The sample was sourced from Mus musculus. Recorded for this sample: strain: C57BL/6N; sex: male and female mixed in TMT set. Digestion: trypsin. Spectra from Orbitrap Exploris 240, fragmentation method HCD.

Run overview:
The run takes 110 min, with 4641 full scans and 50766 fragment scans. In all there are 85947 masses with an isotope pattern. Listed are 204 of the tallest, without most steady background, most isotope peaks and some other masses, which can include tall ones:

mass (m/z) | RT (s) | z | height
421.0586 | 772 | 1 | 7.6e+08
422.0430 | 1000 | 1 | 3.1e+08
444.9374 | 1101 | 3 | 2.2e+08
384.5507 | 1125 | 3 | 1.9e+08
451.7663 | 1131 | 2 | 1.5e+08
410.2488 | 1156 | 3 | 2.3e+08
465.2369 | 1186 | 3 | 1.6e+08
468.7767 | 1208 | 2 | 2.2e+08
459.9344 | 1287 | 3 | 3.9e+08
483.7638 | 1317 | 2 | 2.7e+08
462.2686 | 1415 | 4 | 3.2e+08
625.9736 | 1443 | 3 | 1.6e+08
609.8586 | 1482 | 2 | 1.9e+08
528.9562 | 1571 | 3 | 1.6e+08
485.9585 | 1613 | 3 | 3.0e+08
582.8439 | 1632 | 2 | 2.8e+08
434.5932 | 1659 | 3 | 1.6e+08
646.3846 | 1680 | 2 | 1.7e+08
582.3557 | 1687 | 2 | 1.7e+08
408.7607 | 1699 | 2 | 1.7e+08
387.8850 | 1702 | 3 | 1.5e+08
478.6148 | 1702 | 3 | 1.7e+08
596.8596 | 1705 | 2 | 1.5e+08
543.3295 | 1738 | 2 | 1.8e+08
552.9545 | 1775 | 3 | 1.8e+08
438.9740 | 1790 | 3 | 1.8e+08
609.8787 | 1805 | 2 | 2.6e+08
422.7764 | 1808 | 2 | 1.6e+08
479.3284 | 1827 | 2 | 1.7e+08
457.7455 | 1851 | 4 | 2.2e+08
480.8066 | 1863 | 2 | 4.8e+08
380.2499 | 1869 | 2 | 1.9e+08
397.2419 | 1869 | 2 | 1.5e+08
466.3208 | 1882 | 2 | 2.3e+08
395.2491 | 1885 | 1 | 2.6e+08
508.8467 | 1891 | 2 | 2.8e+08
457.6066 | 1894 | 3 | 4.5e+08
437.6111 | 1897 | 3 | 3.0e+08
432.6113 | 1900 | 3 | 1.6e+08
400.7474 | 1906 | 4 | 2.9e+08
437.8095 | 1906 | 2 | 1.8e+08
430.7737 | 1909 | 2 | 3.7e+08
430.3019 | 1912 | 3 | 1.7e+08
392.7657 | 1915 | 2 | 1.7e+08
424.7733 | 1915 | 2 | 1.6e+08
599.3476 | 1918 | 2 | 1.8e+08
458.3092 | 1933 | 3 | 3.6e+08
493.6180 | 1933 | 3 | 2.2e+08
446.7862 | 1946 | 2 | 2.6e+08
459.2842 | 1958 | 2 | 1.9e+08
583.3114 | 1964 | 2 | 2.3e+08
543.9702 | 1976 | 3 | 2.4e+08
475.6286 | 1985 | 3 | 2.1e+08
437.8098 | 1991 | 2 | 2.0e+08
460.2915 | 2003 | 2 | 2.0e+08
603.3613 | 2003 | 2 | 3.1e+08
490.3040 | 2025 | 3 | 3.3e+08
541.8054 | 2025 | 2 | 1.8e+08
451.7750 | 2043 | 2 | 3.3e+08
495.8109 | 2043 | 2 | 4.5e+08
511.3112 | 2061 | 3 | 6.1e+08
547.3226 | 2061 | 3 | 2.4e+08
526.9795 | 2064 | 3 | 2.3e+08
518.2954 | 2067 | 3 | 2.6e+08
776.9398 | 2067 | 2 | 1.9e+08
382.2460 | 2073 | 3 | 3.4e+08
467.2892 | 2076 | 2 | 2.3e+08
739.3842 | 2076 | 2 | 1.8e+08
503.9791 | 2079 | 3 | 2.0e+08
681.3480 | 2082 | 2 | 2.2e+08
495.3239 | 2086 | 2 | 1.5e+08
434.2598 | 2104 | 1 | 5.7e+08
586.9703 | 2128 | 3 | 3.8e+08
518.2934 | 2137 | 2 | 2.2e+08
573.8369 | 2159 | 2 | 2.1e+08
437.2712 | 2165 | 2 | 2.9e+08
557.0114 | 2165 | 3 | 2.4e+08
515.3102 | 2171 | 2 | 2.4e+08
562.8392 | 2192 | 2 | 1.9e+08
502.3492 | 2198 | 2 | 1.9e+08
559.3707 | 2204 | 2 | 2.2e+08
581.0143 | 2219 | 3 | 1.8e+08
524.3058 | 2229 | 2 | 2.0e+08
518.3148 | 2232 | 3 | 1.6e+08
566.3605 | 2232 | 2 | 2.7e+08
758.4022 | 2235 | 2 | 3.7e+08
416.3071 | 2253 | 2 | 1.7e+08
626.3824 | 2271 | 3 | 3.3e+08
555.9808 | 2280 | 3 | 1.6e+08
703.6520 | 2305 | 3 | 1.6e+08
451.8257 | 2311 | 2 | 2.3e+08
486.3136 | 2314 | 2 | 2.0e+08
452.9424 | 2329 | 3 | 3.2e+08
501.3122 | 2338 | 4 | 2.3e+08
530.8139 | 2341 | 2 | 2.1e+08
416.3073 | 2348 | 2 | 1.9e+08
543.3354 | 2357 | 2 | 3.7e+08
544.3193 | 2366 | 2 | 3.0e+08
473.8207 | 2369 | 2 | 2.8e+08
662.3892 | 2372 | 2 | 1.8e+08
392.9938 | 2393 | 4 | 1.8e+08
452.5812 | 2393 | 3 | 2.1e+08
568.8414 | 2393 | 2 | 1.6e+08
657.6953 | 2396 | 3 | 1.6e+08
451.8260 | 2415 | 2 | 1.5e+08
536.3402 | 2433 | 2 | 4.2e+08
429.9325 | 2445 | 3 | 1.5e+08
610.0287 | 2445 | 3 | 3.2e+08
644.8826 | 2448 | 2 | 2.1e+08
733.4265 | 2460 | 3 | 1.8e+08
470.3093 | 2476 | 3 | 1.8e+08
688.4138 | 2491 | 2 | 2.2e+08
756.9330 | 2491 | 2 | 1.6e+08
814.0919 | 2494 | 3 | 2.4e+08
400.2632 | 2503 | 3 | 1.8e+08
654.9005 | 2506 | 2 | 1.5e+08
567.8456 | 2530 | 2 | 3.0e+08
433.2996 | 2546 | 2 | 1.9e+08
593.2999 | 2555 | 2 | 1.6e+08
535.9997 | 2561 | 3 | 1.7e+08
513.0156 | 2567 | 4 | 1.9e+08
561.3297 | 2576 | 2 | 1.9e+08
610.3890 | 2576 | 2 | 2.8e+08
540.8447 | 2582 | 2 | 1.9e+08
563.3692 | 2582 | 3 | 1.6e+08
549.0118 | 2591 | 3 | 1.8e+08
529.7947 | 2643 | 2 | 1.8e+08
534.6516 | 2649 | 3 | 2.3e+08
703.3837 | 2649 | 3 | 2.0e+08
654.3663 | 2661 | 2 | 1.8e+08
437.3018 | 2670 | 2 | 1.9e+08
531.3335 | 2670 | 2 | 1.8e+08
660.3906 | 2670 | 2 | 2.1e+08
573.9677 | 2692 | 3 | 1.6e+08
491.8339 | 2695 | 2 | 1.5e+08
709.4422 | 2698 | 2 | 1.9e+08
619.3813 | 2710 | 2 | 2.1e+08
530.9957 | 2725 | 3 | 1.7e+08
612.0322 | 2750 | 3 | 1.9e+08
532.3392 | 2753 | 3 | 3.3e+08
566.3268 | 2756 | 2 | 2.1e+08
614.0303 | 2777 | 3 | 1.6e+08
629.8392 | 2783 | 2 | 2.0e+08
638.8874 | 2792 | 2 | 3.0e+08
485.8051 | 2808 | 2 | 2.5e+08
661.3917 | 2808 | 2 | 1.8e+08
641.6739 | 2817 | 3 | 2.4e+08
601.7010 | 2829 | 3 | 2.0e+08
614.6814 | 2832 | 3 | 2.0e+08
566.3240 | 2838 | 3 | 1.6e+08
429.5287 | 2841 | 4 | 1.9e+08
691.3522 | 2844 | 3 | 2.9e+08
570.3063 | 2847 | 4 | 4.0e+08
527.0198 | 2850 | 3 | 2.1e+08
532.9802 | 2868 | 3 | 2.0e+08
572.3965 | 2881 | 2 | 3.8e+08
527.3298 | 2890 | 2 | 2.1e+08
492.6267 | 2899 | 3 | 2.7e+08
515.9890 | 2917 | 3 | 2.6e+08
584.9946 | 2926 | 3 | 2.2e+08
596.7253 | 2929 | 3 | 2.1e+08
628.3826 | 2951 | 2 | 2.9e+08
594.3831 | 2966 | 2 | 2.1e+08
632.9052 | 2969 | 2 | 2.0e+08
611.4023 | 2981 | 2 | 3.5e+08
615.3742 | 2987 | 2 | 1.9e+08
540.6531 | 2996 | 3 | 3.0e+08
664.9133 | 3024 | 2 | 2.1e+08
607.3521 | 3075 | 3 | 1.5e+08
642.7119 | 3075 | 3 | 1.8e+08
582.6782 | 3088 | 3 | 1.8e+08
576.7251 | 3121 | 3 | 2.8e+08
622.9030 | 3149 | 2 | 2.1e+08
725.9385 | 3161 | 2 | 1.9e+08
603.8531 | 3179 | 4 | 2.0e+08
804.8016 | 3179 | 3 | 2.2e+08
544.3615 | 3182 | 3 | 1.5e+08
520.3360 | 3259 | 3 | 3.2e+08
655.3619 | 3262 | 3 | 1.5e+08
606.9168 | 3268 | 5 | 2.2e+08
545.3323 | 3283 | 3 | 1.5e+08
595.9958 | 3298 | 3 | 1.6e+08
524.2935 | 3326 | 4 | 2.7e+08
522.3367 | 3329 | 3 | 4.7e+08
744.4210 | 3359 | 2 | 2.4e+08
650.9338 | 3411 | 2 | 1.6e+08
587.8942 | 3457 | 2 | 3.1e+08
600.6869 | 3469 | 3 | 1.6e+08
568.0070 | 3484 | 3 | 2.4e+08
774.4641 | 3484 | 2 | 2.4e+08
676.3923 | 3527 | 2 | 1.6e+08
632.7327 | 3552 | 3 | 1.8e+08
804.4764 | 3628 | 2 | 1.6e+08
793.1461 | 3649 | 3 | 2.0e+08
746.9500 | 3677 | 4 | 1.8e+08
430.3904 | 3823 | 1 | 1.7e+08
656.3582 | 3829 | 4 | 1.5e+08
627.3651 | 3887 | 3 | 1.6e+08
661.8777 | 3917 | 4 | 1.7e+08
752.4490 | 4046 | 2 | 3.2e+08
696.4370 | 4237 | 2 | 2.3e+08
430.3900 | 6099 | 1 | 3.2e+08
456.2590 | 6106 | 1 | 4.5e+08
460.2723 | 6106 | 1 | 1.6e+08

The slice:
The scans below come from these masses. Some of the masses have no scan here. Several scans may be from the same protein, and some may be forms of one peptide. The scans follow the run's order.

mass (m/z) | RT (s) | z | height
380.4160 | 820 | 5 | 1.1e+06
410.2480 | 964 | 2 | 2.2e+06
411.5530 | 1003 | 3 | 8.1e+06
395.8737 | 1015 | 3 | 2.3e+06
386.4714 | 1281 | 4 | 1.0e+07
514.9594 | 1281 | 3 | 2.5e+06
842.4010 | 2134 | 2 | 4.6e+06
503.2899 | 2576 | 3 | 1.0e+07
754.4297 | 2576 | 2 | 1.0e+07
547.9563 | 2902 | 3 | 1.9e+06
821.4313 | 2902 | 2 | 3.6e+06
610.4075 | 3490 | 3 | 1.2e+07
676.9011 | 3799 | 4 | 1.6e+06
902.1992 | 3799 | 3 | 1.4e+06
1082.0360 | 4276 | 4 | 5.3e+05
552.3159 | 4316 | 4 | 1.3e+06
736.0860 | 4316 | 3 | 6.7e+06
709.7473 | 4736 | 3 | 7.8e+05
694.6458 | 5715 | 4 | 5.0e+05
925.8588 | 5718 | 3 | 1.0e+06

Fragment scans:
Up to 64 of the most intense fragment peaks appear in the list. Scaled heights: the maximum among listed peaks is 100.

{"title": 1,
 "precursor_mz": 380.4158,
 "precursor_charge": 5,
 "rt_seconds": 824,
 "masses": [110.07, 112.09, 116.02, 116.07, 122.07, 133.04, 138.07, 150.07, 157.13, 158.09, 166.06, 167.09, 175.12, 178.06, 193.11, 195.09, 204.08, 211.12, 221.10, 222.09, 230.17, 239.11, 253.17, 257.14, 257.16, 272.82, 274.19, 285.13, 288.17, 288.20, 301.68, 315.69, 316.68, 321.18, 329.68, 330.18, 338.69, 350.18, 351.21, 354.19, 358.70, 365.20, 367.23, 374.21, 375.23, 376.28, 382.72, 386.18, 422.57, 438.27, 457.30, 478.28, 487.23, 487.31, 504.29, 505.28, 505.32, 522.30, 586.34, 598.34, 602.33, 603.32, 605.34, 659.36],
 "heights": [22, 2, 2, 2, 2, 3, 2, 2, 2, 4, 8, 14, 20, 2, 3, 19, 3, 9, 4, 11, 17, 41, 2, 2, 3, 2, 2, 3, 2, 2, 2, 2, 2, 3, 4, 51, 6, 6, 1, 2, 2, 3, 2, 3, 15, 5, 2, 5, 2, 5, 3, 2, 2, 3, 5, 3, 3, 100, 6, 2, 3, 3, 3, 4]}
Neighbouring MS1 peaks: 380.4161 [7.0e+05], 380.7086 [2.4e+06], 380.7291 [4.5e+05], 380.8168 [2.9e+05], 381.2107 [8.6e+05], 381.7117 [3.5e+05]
Interpretation: (tmt)-AHHTAC(cam)K(tmt)EEK(tmt) [0.90]
Fragment annotation:
mz,ion
110.07,imm. H
133.04,imm. C(cam)
230.17,whole tag
288.17,b3(2+)
329.68,b4-H2O(2+)
338.69,b4(2+)
365.20,b5-H2O(2+)
374.21,b5(2+)
376.28,y1
438.27,b2
487.31,y2-H2O
505.32,y2

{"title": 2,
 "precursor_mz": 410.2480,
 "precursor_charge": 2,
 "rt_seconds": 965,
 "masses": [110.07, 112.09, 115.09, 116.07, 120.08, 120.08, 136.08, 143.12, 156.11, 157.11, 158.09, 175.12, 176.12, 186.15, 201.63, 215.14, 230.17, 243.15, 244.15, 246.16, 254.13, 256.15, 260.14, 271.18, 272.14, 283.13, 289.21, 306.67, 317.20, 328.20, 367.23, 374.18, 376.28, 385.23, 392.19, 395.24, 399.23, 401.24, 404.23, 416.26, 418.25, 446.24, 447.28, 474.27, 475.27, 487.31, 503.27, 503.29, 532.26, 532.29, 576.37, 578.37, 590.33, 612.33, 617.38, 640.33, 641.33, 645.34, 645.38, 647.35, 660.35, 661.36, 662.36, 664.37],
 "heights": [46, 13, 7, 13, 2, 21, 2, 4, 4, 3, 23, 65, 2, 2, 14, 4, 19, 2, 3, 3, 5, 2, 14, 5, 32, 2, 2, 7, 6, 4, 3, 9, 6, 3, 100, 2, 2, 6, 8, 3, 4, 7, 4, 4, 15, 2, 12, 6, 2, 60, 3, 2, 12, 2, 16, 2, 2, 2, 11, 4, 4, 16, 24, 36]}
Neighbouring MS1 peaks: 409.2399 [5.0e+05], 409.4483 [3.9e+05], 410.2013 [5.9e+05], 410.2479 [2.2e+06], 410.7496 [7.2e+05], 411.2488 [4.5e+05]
Interpretation: unassigned

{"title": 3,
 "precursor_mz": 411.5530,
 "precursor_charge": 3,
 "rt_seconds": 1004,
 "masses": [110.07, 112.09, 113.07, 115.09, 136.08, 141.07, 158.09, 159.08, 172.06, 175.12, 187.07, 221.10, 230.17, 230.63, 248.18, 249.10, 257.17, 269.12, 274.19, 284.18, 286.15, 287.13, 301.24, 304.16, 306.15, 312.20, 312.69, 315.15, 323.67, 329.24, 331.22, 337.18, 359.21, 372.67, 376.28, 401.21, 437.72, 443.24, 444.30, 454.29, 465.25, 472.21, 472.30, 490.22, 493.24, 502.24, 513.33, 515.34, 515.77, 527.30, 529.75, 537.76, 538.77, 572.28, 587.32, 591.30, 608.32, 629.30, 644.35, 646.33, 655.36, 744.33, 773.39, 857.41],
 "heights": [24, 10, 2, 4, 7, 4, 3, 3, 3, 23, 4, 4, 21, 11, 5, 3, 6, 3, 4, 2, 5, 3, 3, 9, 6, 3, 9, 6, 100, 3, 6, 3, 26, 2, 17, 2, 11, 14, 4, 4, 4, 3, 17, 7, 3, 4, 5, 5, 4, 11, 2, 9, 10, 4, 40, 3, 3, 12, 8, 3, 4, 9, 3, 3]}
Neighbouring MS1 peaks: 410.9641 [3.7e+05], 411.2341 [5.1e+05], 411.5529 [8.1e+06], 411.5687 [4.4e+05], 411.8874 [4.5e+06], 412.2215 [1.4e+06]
Interpretation: (tmt)-ELDGERER [0.99]
Fragment annotation:
mz,ion
112.09,imm. R-NH3
158.09,y1-NH3
159.08,internal GE-CO
175.12,y1
187.07,internal GE
230.17,whole tag
230.63,y3(2+)
286.15,y2-H2O
287.13,y2-NH3
304.16,y2
315.15,y5-NH3(2+)
323.67,y5(2+)
331.22,a1
359.21,b1
372.67,y6-NH3(2+)
437.72,y7(2+)
443.24,y3-NH3
444.30,a2
454.29,b2-H2O
465.25,b6(2+)
472.21,internal GERE
472.30,b2
572.28,y4-NH3
587.32,b3
629.30,y5-NH3
644.35,b4
646.33,y5
744.33,y6-NH3
773.39,b5
857.41,y7-NH3

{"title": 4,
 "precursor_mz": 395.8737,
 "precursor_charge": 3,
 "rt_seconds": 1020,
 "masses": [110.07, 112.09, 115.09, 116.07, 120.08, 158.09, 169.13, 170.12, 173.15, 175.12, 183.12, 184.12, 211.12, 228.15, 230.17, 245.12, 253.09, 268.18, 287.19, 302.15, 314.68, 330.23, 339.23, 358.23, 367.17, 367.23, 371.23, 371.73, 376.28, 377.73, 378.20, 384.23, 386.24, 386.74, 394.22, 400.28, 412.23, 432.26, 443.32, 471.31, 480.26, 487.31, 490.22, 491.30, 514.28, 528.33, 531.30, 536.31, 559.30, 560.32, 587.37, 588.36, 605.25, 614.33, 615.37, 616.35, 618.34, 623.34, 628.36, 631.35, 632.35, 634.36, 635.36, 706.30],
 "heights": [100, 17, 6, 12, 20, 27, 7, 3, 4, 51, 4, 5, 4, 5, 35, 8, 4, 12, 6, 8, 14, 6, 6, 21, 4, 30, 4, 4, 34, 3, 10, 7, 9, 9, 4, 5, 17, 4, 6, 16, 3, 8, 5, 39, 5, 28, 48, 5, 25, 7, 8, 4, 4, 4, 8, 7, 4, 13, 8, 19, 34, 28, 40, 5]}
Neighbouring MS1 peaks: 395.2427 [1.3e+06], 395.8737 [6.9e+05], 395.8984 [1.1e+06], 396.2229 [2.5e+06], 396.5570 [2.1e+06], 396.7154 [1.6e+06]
Interpretation: (tmt)-HITDEADR [0.98]
Fragment annotation:
mz,ion
110.07,imm. H
112.09,imm. R-NH3
158.09,y1-NH3
175.12,y1
184.12,b1(2+)
230.17,whole tag
339.23,a1
367.23,b1
490.22,y4
605.25,y5
706.30,y6

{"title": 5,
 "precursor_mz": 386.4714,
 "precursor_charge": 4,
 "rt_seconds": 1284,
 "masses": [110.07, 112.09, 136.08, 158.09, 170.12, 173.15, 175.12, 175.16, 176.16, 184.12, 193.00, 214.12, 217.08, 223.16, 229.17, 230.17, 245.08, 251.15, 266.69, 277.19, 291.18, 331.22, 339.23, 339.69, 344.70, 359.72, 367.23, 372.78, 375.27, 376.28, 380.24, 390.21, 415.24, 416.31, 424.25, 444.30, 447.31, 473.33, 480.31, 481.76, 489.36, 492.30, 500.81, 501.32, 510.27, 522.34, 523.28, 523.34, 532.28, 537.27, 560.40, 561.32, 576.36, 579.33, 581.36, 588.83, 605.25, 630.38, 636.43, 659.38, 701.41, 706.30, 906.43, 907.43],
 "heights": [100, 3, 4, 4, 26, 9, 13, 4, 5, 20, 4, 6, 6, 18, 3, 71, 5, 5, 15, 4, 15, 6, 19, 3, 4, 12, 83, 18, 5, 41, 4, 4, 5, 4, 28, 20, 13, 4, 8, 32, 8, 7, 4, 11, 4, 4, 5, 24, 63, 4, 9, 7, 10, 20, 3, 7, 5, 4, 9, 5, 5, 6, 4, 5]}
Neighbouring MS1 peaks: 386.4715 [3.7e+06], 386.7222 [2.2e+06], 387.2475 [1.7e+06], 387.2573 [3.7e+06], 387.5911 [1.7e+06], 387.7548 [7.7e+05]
Interpretation: (tmt)-HITDEADRK(tmt) [0.99]
Fragment annotation:
mz,ion
110.07,imm. H
112.09,imm. R-NH3
184.12,b1(2+)
217.08,internal TD
230.17,whole tag
245.08,internal DE
266.69,y2(2+)
291.18,b3(2+)
339.23,a1
339.69,b4-H2O(2+)
359.72,y4(2+)
367.23,b1
376.28,y1
415.24,y5-H2O(2+)
424.25,y5(2+)
480.31,b2
481.76,y6(2+)
523.28,y7-H2O(2+)
532.28,y7(2+)
581.36,b3
588.83,y8(2+)
630.38,y3-NH3
701.41,y4-NH3

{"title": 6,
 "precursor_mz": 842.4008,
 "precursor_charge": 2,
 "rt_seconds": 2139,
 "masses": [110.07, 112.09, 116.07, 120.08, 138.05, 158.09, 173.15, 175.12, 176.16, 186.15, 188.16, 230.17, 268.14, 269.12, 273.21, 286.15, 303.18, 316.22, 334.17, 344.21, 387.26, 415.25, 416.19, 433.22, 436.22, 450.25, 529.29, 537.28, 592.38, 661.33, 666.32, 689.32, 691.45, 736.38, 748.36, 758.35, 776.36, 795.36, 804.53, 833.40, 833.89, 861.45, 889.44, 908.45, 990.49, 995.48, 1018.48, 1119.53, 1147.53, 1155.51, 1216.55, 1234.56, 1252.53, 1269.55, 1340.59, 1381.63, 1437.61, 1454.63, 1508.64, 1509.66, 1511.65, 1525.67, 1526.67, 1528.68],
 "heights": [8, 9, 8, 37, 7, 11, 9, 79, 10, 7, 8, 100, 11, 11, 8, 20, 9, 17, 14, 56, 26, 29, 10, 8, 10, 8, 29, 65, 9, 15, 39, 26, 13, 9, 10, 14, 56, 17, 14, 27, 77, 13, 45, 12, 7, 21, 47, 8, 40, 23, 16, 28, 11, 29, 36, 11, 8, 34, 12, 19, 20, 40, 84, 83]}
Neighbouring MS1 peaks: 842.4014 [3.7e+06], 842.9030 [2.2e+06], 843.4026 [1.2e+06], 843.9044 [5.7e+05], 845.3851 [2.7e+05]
Interpretation: (tmt)-NANC(cam)SIEESFQR [0.99]
Fragment annotation:
mz,ion
112.09,imm. R-NH3
120.08,imm. F
158.09,y1-NH3
175.12,y1
230.17,whole tag
286.15,y2-NH3
303.18,y2
316.22,a1
344.21,b1
387.26,a2
415.25,b2
433.22,y3-NH3
450.25,y3
529.29,b3
537.28,y4
661.33,a4
666.32,y5
689.32,b4
748.36,a5
758.35,b5-H2O
776.36,b5
795.36,y6
833.40,p-H2O(2+)
833.89,p-NH3(2+)
861.45,a6
889.44,b6
908.45,y7
990.49,a7
995.48,y8
1018.48,b7
1119.53,a8
1147.53,b8
1155.51,y9
1216.55,b9-H2O
1234.56,b9
1252.53,y10-NH3
1269.55,y10
1340.59,y11
1381.63,b10

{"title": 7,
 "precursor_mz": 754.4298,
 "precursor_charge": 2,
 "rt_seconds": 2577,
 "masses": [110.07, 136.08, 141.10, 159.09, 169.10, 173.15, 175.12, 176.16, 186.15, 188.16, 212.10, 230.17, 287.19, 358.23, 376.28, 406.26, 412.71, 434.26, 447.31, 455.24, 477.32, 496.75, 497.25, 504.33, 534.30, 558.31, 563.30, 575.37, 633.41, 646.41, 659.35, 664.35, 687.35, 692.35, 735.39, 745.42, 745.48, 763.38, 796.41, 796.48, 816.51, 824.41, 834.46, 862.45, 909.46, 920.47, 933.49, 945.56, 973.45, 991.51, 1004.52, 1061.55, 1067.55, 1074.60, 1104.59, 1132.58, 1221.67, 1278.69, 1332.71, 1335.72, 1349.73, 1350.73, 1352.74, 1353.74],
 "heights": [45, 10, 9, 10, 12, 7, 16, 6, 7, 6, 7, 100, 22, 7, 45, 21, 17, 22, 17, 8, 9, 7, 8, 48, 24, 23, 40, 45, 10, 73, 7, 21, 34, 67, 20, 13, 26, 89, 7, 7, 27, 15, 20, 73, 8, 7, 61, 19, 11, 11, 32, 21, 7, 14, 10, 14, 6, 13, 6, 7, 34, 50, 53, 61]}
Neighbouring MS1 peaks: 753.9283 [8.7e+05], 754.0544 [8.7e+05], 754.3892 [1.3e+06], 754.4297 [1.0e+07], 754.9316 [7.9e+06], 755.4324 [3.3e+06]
Interpretation: (tmt)-GFEEAVAAGAK(tmt) [0.99]
Fragment annotation:
mz,ion
230.17,whole tag
287.19,b1
376.28,y1
406.26,a2
434.26,b2
447.31,y2
504.33,y3
563.30,b3
575.37,y4
646.41,y5
664.35,a4
692.35,b4
735.39,a5
745.42,p-H2O(2+)
745.48,y6
763.38,b5
816.51,y7
834.46,a6
862.45,b6
933.49,b7
945.56,y8
1004.52,b8
1061.55,b9
1074.60,y9
1104.59,a10
1132.58,b10
1221.67,y10

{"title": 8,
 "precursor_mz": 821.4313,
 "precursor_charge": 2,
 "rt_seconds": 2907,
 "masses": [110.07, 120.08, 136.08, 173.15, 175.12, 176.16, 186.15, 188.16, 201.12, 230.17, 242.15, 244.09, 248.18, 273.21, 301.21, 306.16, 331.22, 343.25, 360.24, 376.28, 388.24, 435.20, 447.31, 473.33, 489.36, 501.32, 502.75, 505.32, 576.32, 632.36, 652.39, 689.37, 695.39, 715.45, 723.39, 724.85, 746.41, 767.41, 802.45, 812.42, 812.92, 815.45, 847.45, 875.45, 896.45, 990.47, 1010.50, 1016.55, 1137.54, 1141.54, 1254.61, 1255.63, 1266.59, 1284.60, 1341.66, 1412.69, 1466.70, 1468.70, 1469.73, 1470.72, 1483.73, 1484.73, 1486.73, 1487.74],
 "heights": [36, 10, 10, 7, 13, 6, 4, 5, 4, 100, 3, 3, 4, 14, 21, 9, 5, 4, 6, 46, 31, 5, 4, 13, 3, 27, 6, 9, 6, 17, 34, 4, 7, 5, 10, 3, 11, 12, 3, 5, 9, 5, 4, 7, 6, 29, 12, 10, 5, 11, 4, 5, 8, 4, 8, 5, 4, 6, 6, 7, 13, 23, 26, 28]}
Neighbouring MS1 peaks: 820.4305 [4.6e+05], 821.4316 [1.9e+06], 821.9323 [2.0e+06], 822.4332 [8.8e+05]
Interpretation: (tmt)-ASLMNEDFEK(tmt) [0.99]
Fragment annotation:
mz,ion
120.08,imm. F
201.12,internal SL
230.17,whole tag
244.09,internal NE
273.21,a1
301.21,b1
360.24,a2
376.28,y1
388.24,b2
473.33,a3
501.32,b3
505.32,y2
632.36,b4
652.39,y3
746.41,b5
767.41,y4
812.42,p-H2O(2+)
812.92,p-NH3(2+)
847.45,a6
875.45,b6
896.45,y5
990.47,b7
1010.50,y6
1137.54,b8
1141.54,y7
1254.61,y8
1255.63,y8+i
1266.59,b9
1341.66,y9

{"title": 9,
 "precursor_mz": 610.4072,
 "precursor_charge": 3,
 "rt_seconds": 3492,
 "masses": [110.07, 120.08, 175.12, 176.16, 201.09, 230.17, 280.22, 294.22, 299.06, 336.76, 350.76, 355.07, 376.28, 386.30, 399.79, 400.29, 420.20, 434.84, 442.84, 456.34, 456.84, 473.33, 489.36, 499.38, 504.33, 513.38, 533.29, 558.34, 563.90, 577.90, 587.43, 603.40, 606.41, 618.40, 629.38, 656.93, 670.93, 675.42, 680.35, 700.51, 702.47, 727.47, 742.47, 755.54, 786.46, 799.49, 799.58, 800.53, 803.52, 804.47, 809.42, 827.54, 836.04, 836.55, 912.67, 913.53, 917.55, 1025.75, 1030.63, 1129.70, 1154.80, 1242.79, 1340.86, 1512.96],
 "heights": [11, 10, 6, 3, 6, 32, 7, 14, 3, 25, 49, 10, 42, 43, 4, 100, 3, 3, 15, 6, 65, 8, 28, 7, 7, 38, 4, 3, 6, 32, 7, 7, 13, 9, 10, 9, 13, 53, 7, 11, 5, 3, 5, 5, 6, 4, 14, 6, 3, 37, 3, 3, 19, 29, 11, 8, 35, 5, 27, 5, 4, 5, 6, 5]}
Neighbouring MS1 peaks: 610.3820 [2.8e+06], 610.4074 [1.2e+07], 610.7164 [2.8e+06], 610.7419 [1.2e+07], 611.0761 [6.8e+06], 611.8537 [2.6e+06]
Interpretation: (tmt)-K(tmt)LVILEGELK(tmt) [0.99]
Fragment annotation:
mz,ion
230.17,whole tag
294.22,b1(2+)
350.76,b2(2+)
376.28,y1
400.29,b3(2+)
456.84,b4(2+)
489.36,y2
513.38,b5(2+)
577.90,b6(2+)
587.43,b1
606.41,b7(2+)
618.40,y3
670.93,b8(2+)
675.42,y4
700.51,b2
727.47,b9(2+)
786.46,y5-H2O
799.58,b3
804.47,y5
912.67,b4
917.55,y6
1025.75,b5
1030.63,y7
1129.70,y8
1154.80,b6
1242.79,y9
1340.86,b8

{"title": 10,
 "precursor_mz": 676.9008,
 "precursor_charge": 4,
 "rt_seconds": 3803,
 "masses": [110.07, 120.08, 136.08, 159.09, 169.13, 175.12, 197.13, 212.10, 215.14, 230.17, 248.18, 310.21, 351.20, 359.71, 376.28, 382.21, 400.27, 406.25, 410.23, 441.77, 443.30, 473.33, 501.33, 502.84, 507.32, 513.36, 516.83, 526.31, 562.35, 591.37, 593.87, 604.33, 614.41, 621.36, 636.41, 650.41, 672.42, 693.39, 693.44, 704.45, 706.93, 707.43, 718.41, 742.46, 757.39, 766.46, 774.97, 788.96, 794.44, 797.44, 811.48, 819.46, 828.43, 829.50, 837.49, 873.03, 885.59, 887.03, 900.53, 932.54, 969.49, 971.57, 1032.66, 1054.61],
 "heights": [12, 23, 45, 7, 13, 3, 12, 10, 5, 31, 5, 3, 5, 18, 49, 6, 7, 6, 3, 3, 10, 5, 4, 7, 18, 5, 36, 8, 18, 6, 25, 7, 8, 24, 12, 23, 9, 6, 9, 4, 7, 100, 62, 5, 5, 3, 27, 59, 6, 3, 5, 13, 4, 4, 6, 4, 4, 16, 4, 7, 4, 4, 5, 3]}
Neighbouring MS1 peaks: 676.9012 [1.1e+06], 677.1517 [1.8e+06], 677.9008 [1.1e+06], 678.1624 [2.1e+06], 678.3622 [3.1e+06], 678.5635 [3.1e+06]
Interpretation: (tmt)-GIQK(tmt)FPGINYPVLTPNMK(tmt) [0.99]
Fragment annotation:
mz,ion
120.08,imm. F
136.08,imm. Y
169.13,internal PV-CO
197.13,internal PV
212.10,internal PN
215.14,internal LT
230.17,whole tag
310.21,internal PVL
351.20,y4-NH3(2+)
359.71,y4(2+)
376.28,y1
382.21,internal PGIN
400.27,b2
410.23,y5(2+)
443.30,b4(2+)
507.32,y2
516.83,b5(2+)
593.87,b7(2+)
604.33,y3-NH3
621.36,y3
650.41,b8(2+)
707.43,b9(2+)
718.41,y4
788.96,b10(2+)
819.46,y5
837.49,b11(2+)
885.59,b4
887.03,b12(2+)
932.54,y6
1032.66,b5

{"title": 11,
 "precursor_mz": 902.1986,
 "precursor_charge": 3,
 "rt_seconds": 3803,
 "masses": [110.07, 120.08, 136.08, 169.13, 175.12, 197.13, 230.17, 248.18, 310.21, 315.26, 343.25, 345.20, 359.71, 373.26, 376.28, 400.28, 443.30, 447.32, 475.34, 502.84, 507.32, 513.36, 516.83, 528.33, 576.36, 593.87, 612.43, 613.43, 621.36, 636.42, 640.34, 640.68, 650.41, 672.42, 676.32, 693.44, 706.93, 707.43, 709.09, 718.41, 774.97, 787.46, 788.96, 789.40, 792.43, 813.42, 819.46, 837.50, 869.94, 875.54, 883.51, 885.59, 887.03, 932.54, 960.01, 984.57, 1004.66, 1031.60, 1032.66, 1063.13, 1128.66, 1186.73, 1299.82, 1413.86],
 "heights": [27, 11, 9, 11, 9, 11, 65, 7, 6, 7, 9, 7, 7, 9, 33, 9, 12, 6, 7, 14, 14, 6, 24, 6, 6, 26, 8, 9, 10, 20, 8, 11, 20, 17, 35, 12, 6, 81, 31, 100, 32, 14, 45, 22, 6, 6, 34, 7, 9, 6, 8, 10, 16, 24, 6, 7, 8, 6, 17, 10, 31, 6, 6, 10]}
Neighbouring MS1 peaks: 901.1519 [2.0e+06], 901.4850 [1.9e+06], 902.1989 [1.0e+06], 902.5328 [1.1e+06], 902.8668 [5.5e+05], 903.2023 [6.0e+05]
Same neutral mass as scan 10, in a different charge state and at about the same time. Shared peaks include that scan's b12(2+), y1, y2, y3, y4, y4(2+), y5 and y6.
Interpretation: (tmt)-GIQK(tmt)FPGINYPVLTPNMK(tmt) [0.99]
Fragment annotation:
mz,ion
120.08,imm. F
136.08,imm. Y
169.13,internal PV-CO
197.13,internal PV
230.17,whole tag
310.21,internal PVL
359.71,y4(2+)
376.28,y1
400.28,b2
443.30,b4(2+)
507.32,y2
516.83,b5(2+)
528.33,b3
593.87,b7(2+)
621.36,y3
650.41,b8(2+)
707.43,b9(2+)
718.41,y4
788.96,b10(2+)
819.46,y5
837.50,b11(2+)
885.59,b4
887.03,b12(2+)
932.54,y6
1004.66,a5
1031.60,y7
1032.66,b5
1128.66,y8
1186.73,b7
1299.82,b8
1413.86,b9

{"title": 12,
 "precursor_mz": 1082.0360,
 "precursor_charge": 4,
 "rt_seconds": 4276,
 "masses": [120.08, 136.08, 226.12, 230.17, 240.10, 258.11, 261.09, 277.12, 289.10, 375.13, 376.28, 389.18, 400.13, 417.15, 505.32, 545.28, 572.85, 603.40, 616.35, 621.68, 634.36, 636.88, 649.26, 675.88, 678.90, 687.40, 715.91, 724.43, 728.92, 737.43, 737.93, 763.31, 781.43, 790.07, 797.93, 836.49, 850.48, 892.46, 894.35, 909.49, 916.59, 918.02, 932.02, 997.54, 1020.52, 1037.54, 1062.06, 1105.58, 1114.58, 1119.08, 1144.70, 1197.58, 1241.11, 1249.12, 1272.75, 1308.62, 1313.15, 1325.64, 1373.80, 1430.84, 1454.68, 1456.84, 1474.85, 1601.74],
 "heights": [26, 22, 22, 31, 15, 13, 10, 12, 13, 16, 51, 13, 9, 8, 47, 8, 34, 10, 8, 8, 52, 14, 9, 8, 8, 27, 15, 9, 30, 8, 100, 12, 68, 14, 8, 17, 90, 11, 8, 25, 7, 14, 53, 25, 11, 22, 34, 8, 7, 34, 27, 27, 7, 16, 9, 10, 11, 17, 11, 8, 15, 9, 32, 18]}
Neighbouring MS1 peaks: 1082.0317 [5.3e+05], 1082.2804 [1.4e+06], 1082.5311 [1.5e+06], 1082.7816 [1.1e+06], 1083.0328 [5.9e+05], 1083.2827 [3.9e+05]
Interpretation: (tmt)-SLK(tmt)ELDQTTPQYMENMEQVFEQC(cam)QQFEEK(tmt) [0.99]
Fragment annotation:
mz,ion
120.08,imm. F
136.08,imm. Y
226.12,internal PQ
230.17,whole tag
240.10,internal EQ-H2O
258.11,internal EQ
261.09,internal ME
277.12,internal FE
289.10,internal QC(cam)
375.13,internal MEN
376.28,y1
389.18,internal PQY
417.15,internal QC(cam)Q
505.32,y2
572.85,b6(2+)
616.35,y3-H2O
634.36,y3
636.88,b7(2+)
649.26,internal PQYME
687.40,b8(2+)
728.92,b9-H2O(2+)
737.93,b9(2+)
763.31,internal PQYMEN
781.43,y4
850.48,b11(2+)
892.46,y5-NH3
909.49,y5
916.59,b4
932.02,b12(2+)
997.54,b13(2+)
1020.52,y6-NH3
1037.54,y6
1062.06,b14(2+)
1119.08,b15(2+)
1144.70,b6
1197.58,y7
1249.12,b17(2+)
1272.75,b7
1308.62,y8-NH3
1313.15,b18(2+)
1325.64,y8
1373.80,b8
1454.68,y9
1456.84,b9-H2O
1474.85,b9
1601.74,y10

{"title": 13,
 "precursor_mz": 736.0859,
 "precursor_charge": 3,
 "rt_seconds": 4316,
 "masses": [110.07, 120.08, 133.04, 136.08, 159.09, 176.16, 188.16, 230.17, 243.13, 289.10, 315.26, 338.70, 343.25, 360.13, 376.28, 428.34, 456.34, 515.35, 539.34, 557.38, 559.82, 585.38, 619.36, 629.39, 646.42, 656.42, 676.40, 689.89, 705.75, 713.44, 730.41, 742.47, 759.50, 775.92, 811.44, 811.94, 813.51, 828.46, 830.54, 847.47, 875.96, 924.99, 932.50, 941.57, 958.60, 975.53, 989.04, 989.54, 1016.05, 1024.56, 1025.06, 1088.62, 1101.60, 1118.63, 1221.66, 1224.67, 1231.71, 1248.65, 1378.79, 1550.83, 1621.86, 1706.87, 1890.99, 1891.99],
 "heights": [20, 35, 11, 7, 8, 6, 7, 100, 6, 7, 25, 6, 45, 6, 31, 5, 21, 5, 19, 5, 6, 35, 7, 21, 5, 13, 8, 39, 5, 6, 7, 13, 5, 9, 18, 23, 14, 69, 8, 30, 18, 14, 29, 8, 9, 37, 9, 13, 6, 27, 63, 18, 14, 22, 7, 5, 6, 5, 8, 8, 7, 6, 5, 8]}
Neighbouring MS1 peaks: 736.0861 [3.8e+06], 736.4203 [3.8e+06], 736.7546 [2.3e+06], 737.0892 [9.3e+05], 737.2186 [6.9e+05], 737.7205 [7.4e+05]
Interpretation: (tmt)-LLEAGDFIC(cam)QALNRK(tmt) [0.99]
Fragment annotation:
mz,ion
120.08,imm. F
133.04,imm. C(cam)
230.17,whole tag
243.13,internal LE
289.10,internal C(cam)Q
315.26,a1
343.25,b1
360.13,internal C(cam)QA
376.28,y1
428.34,a2
456.34,b2
515.35,y2-NH3
557.38,a3
559.82,y7(2+)
585.38,b3
629.39,y3-NH3
646.42,y3
656.42,b4
689.89,y9(2+)
713.44,b5
730.41,p-NH3(3+)
742.47,y4-NH3
759.50,y4
775.92,y11(2+)
811.44,y12(2+)
811.94,y12(2+)+i
813.51,y5-NH3
828.46,b6
830.54,y5
875.96,y13(2+)
932.50,y14(2+)
941.57,y6-NH3
958.60,y6
975.53,b7
1088.62,b8
1101.60,y7-NH3
1118.63,y7
1231.71,y8
1248.65,b9
1378.79,y9
1550.83,y11
1621.86,y12

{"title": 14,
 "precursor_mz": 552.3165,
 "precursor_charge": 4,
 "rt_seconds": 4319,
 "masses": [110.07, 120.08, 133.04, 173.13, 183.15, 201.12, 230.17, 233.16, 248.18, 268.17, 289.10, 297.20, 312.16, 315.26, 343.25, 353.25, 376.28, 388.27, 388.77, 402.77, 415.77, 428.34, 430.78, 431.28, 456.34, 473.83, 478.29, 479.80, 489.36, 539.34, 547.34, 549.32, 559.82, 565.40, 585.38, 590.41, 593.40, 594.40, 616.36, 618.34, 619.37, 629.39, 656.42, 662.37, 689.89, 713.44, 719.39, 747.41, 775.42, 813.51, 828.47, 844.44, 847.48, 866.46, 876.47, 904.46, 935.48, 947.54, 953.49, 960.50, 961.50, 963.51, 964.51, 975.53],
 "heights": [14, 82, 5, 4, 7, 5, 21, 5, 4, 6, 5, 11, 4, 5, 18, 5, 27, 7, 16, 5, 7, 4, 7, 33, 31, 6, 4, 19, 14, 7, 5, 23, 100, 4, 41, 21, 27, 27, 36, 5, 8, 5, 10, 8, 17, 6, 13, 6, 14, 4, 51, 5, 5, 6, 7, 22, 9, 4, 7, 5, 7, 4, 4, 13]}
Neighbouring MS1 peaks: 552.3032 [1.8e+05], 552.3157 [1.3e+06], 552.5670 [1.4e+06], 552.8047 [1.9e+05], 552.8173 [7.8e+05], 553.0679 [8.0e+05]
Same neutral mass as scan 13, at another charge and at about the same time. Shared peaks include scan 13's b3, b4, b5, b6, b7, y1, y7(2+) and y9(2+).
Interpretation: (tmt)-LLEAGDFIC(cam)QALNRK(tmt) [0.99]
Fragment annotation:
mz,ion
120.08,imm. F
133.04,imm. C(cam)
230.17,whole tag
289.10,internal C(cam)Q
315.26,a1
343.25,b1
376.28,y1
415.77,y5(2+)
428.34,a2
456.34,b2
479.80,y6(2+)
559.82,y7(2+)
585.38,b3
616.36,y8(2+)
629.39,y3-NH3
656.42,b4
689.89,y9(2+)
713.44,b5
747.41,y10(2+)
813.51,y5-NH3
828.47,b6
947.54,a7
975.53,b7

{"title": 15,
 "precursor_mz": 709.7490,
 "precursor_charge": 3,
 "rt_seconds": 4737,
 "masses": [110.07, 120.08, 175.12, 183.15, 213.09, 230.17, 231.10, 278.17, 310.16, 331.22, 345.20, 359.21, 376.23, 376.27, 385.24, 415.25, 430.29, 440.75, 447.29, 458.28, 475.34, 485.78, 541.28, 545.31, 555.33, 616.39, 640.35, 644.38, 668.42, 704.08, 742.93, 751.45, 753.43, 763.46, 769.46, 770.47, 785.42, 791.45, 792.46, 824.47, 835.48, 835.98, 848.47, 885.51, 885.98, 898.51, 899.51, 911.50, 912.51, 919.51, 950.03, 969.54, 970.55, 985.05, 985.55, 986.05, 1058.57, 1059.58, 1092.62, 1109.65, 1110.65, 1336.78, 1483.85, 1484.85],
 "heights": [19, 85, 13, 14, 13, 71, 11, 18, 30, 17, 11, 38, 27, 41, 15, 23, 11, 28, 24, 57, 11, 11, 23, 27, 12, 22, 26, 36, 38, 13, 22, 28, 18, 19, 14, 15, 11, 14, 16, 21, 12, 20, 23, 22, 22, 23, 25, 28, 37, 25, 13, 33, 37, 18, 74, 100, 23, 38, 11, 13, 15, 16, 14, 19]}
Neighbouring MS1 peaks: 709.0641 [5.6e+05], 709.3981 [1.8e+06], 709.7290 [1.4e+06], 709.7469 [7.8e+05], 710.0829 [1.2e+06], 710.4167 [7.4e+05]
Interpretation: (tmt)-EVSVFGAVSELFTRK(tmt) [0.90]
Fragment annotation:
mz,ion
120.08,imm. F
230.17,whole tag
331.22,a1
359.21,b1
376.27,y1
430.29,a2
447.29,y5(2+)
458.28,b2
545.31,b3
555.33,y7(2+)
616.39,y3-NH3
644.38,b4
704.08,p-NH3(3+)
763.46,y4-NH3
791.45,b5
835.48,y13(2+)
835.98,y13(2+)+i
848.47,b6
919.51,b7
1092.62,y7-NH3
1109.65,y7
1110.65,y7+i
1336.78,y10
1483.85,y11
1484.85,y11+i

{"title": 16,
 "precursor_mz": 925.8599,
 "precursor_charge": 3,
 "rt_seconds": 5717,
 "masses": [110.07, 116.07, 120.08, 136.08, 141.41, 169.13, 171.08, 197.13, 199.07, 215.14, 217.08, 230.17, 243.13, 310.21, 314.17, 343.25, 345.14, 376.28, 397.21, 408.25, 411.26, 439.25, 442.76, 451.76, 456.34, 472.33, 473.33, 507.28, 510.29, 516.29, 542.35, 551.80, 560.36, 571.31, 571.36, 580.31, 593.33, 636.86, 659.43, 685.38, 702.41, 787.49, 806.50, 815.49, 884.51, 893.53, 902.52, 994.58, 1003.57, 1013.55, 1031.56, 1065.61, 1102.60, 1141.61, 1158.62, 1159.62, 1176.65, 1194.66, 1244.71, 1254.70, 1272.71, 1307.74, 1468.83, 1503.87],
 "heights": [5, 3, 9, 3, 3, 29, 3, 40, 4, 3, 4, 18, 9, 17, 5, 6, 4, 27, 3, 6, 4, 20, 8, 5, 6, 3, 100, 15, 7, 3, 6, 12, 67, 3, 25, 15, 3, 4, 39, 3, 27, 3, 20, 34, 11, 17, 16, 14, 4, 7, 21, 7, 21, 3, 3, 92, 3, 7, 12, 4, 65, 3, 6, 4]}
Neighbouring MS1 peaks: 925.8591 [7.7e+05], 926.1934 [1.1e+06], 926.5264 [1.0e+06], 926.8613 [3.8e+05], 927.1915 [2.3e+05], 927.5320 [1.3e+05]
Interpretation: (tmt)-LIDMLSEAGLPVIEATSFVSPK(tmt) [0.99]
Fragment annotation:
mz,ion
120.08,imm. F
169.13,internal PV-CO
197.13,internal PV
199.07,internal SE-H2O
215.14,internal IE-CO
217.08,internal SE
230.17,whole tag
243.13,internal IE
310.21,internal LPV
314.17,internal IEA
343.25,b1
345.14,internal SEAG
376.28,y1
439.25,internal PVIE
456.34,b2
473.33,y2
510.29,internal PVIEA
542.35,y3-H2O
560.36,y3
571.36,b3
659.43,y4
702.41,b4
787.49,a5
806.50,y5
815.49,b5
884.51,b6-H2O
893.53,y6
902.52,b6
994.58,y7
1003.57,a7
1013.55,b7-H2O
1031.56,b7
1065.61,y8
1102.60,b8
1141.61,b9-H2O
1159.62,b9
1176.65,y9-H2O
1194.66,y9
1244.71,a10
1254.70,b10-H2O
1272.71,b10
1307.74,y10
1468.83,b12
1503.87,y12

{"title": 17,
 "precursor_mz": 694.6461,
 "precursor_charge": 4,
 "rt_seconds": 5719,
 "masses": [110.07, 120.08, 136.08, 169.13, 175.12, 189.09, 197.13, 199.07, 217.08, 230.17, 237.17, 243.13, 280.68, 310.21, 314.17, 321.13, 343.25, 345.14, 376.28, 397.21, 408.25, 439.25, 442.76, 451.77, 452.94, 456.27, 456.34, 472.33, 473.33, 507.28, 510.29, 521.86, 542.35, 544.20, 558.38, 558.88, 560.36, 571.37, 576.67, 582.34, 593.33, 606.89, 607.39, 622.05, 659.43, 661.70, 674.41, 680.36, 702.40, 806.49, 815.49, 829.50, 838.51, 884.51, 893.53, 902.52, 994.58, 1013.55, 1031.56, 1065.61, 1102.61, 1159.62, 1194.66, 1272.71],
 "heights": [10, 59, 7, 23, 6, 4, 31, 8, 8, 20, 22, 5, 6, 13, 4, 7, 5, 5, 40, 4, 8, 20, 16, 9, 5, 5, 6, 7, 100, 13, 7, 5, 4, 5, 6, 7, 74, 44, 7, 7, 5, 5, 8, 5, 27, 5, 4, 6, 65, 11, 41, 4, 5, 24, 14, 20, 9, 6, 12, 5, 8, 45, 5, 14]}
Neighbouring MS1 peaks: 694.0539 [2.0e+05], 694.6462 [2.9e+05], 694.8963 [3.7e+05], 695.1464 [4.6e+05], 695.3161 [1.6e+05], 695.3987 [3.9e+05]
Same neutral mass as scan 16, in a different charge state and at about the same time. Shared peaks include scan 16's y2, y3, y4, y5, y6, y7, y8 and y9.
Interpretation: (tmt)-LIDMLSEAGLPVIEATSFVSPK(tmt) [0.99]
Fragment annotation:
mz,ion
120.08,imm. F
169.13,internal PV-CO
189.09,internal TS
197.13,internal PV
199.07,internal SE-H2O
217.08,internal SE
230.17,whole tag
237.17,y2(2+)
243.13,internal IE
280.68,y3(2+)
310.21,internal LPV
314.17,internal IEA
343.25,b1
345.14,internal SEAG
376.28,y1
439.25,internal PVIE
456.34,b2
473.33,y2
510.29,internal PVIEA
542.35,y3-H2O
560.36,y3
571.37,b3
659.43,y4
674.41,a4
702.40,b4
806.49,y5
815.49,b5
884.51,b6-H2O
893.53,y6
902.52,b6
994.58,y7
1013.55,b7-H2O
1031.56,b7
1065.61,y8
1102.61,b8
1159.62,b9
1194.66,y9
1272.71,b10

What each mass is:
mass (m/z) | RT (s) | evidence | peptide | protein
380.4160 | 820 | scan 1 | (tmt)-AHHTAC(cam)K(tmt)EEK(tmt) | Pacsin2
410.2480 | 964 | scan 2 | unknown | -
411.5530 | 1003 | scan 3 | (tmt)-ELDGERER | Tpm4
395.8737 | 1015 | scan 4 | (tmt)-HITDEADR | Tpm4
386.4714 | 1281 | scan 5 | (tmt)-HITDEADRK(tmt) | Tpm4
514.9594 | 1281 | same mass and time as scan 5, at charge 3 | (tmt)-HITDEADRK(tmt) | Tpm4
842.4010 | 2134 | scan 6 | (tmt)-NANC(cam)SIEESFQR | Hmgcl
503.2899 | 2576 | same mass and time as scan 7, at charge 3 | (tmt)-GFEEAVAAGAK(tmt) | Hmgcl
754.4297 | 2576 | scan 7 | (tmt)-GFEEAVAAGAK(tmt) | Hmgcl
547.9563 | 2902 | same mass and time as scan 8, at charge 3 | (tmt)-ASLMNEDFEK(tmt) | Pacsin2
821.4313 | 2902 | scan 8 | (tmt)-ASLMNEDFEK(tmt) | Pacsin2
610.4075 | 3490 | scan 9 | (tmt)-K(tmt)LVILEGELK(tmt) | Tpm4
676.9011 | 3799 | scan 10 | (tmt)-GIQK(tmt)FPGINYPVLTPNMK(tmt) | Hmgcl
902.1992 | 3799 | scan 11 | (tmt)-GIQK(tmt)FPGINYPVLTPNMK(tmt) | Hmgcl
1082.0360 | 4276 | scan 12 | (tmt)-SLK(tmt)ELDQTTPQYMENMEQVFEQC(cam)QQFEEK(tmt) | Pacsin2
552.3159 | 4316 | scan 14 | (tmt)-LLEAGDFIC(cam)QALNRK(tmt) | Hmgcl
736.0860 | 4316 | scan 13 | (tmt)-LLEAGDFIC(cam)QALNRK(tmt) | Hmgcl
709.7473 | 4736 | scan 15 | (tmt)-EVSVFGAVSELFTRK(tmt) | Hmgcl
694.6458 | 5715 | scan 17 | (tmt)-LIDMLSEAGLPVIEATSFVSPK(tmt) | Hmgcl
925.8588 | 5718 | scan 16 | (tmt)-LIDMLSEAGLPVIEATSFVSPK(tmt) | Hmgcl

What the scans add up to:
- Scans 1, 8 and 12: 3 peptides of Protein kinase C and casein kinase substrate in neurons protein 2 (Pacsin2, Q9WVE8). These scans cover residues 102-111, 158-167 and 211-239 of its 486 residues.
- Scans 3, 4, 5 and 9: 4 peptides of Tropomyosin alpha-4 chain (Tpm4, Q6IRU2). These scans cover residues 34-41, 117-125 and 132-141 of its 248 residues.
- Scans 6, 7, 10, 11, 13, 14, 15, 16 and 17: 6 peptides of Hydroxymethylglutaryl-CoA lyase, mitochondrial (Hmgcl, P38060). These scans cover residues 59-80, 94-149 and 299-313 of its 325 residues.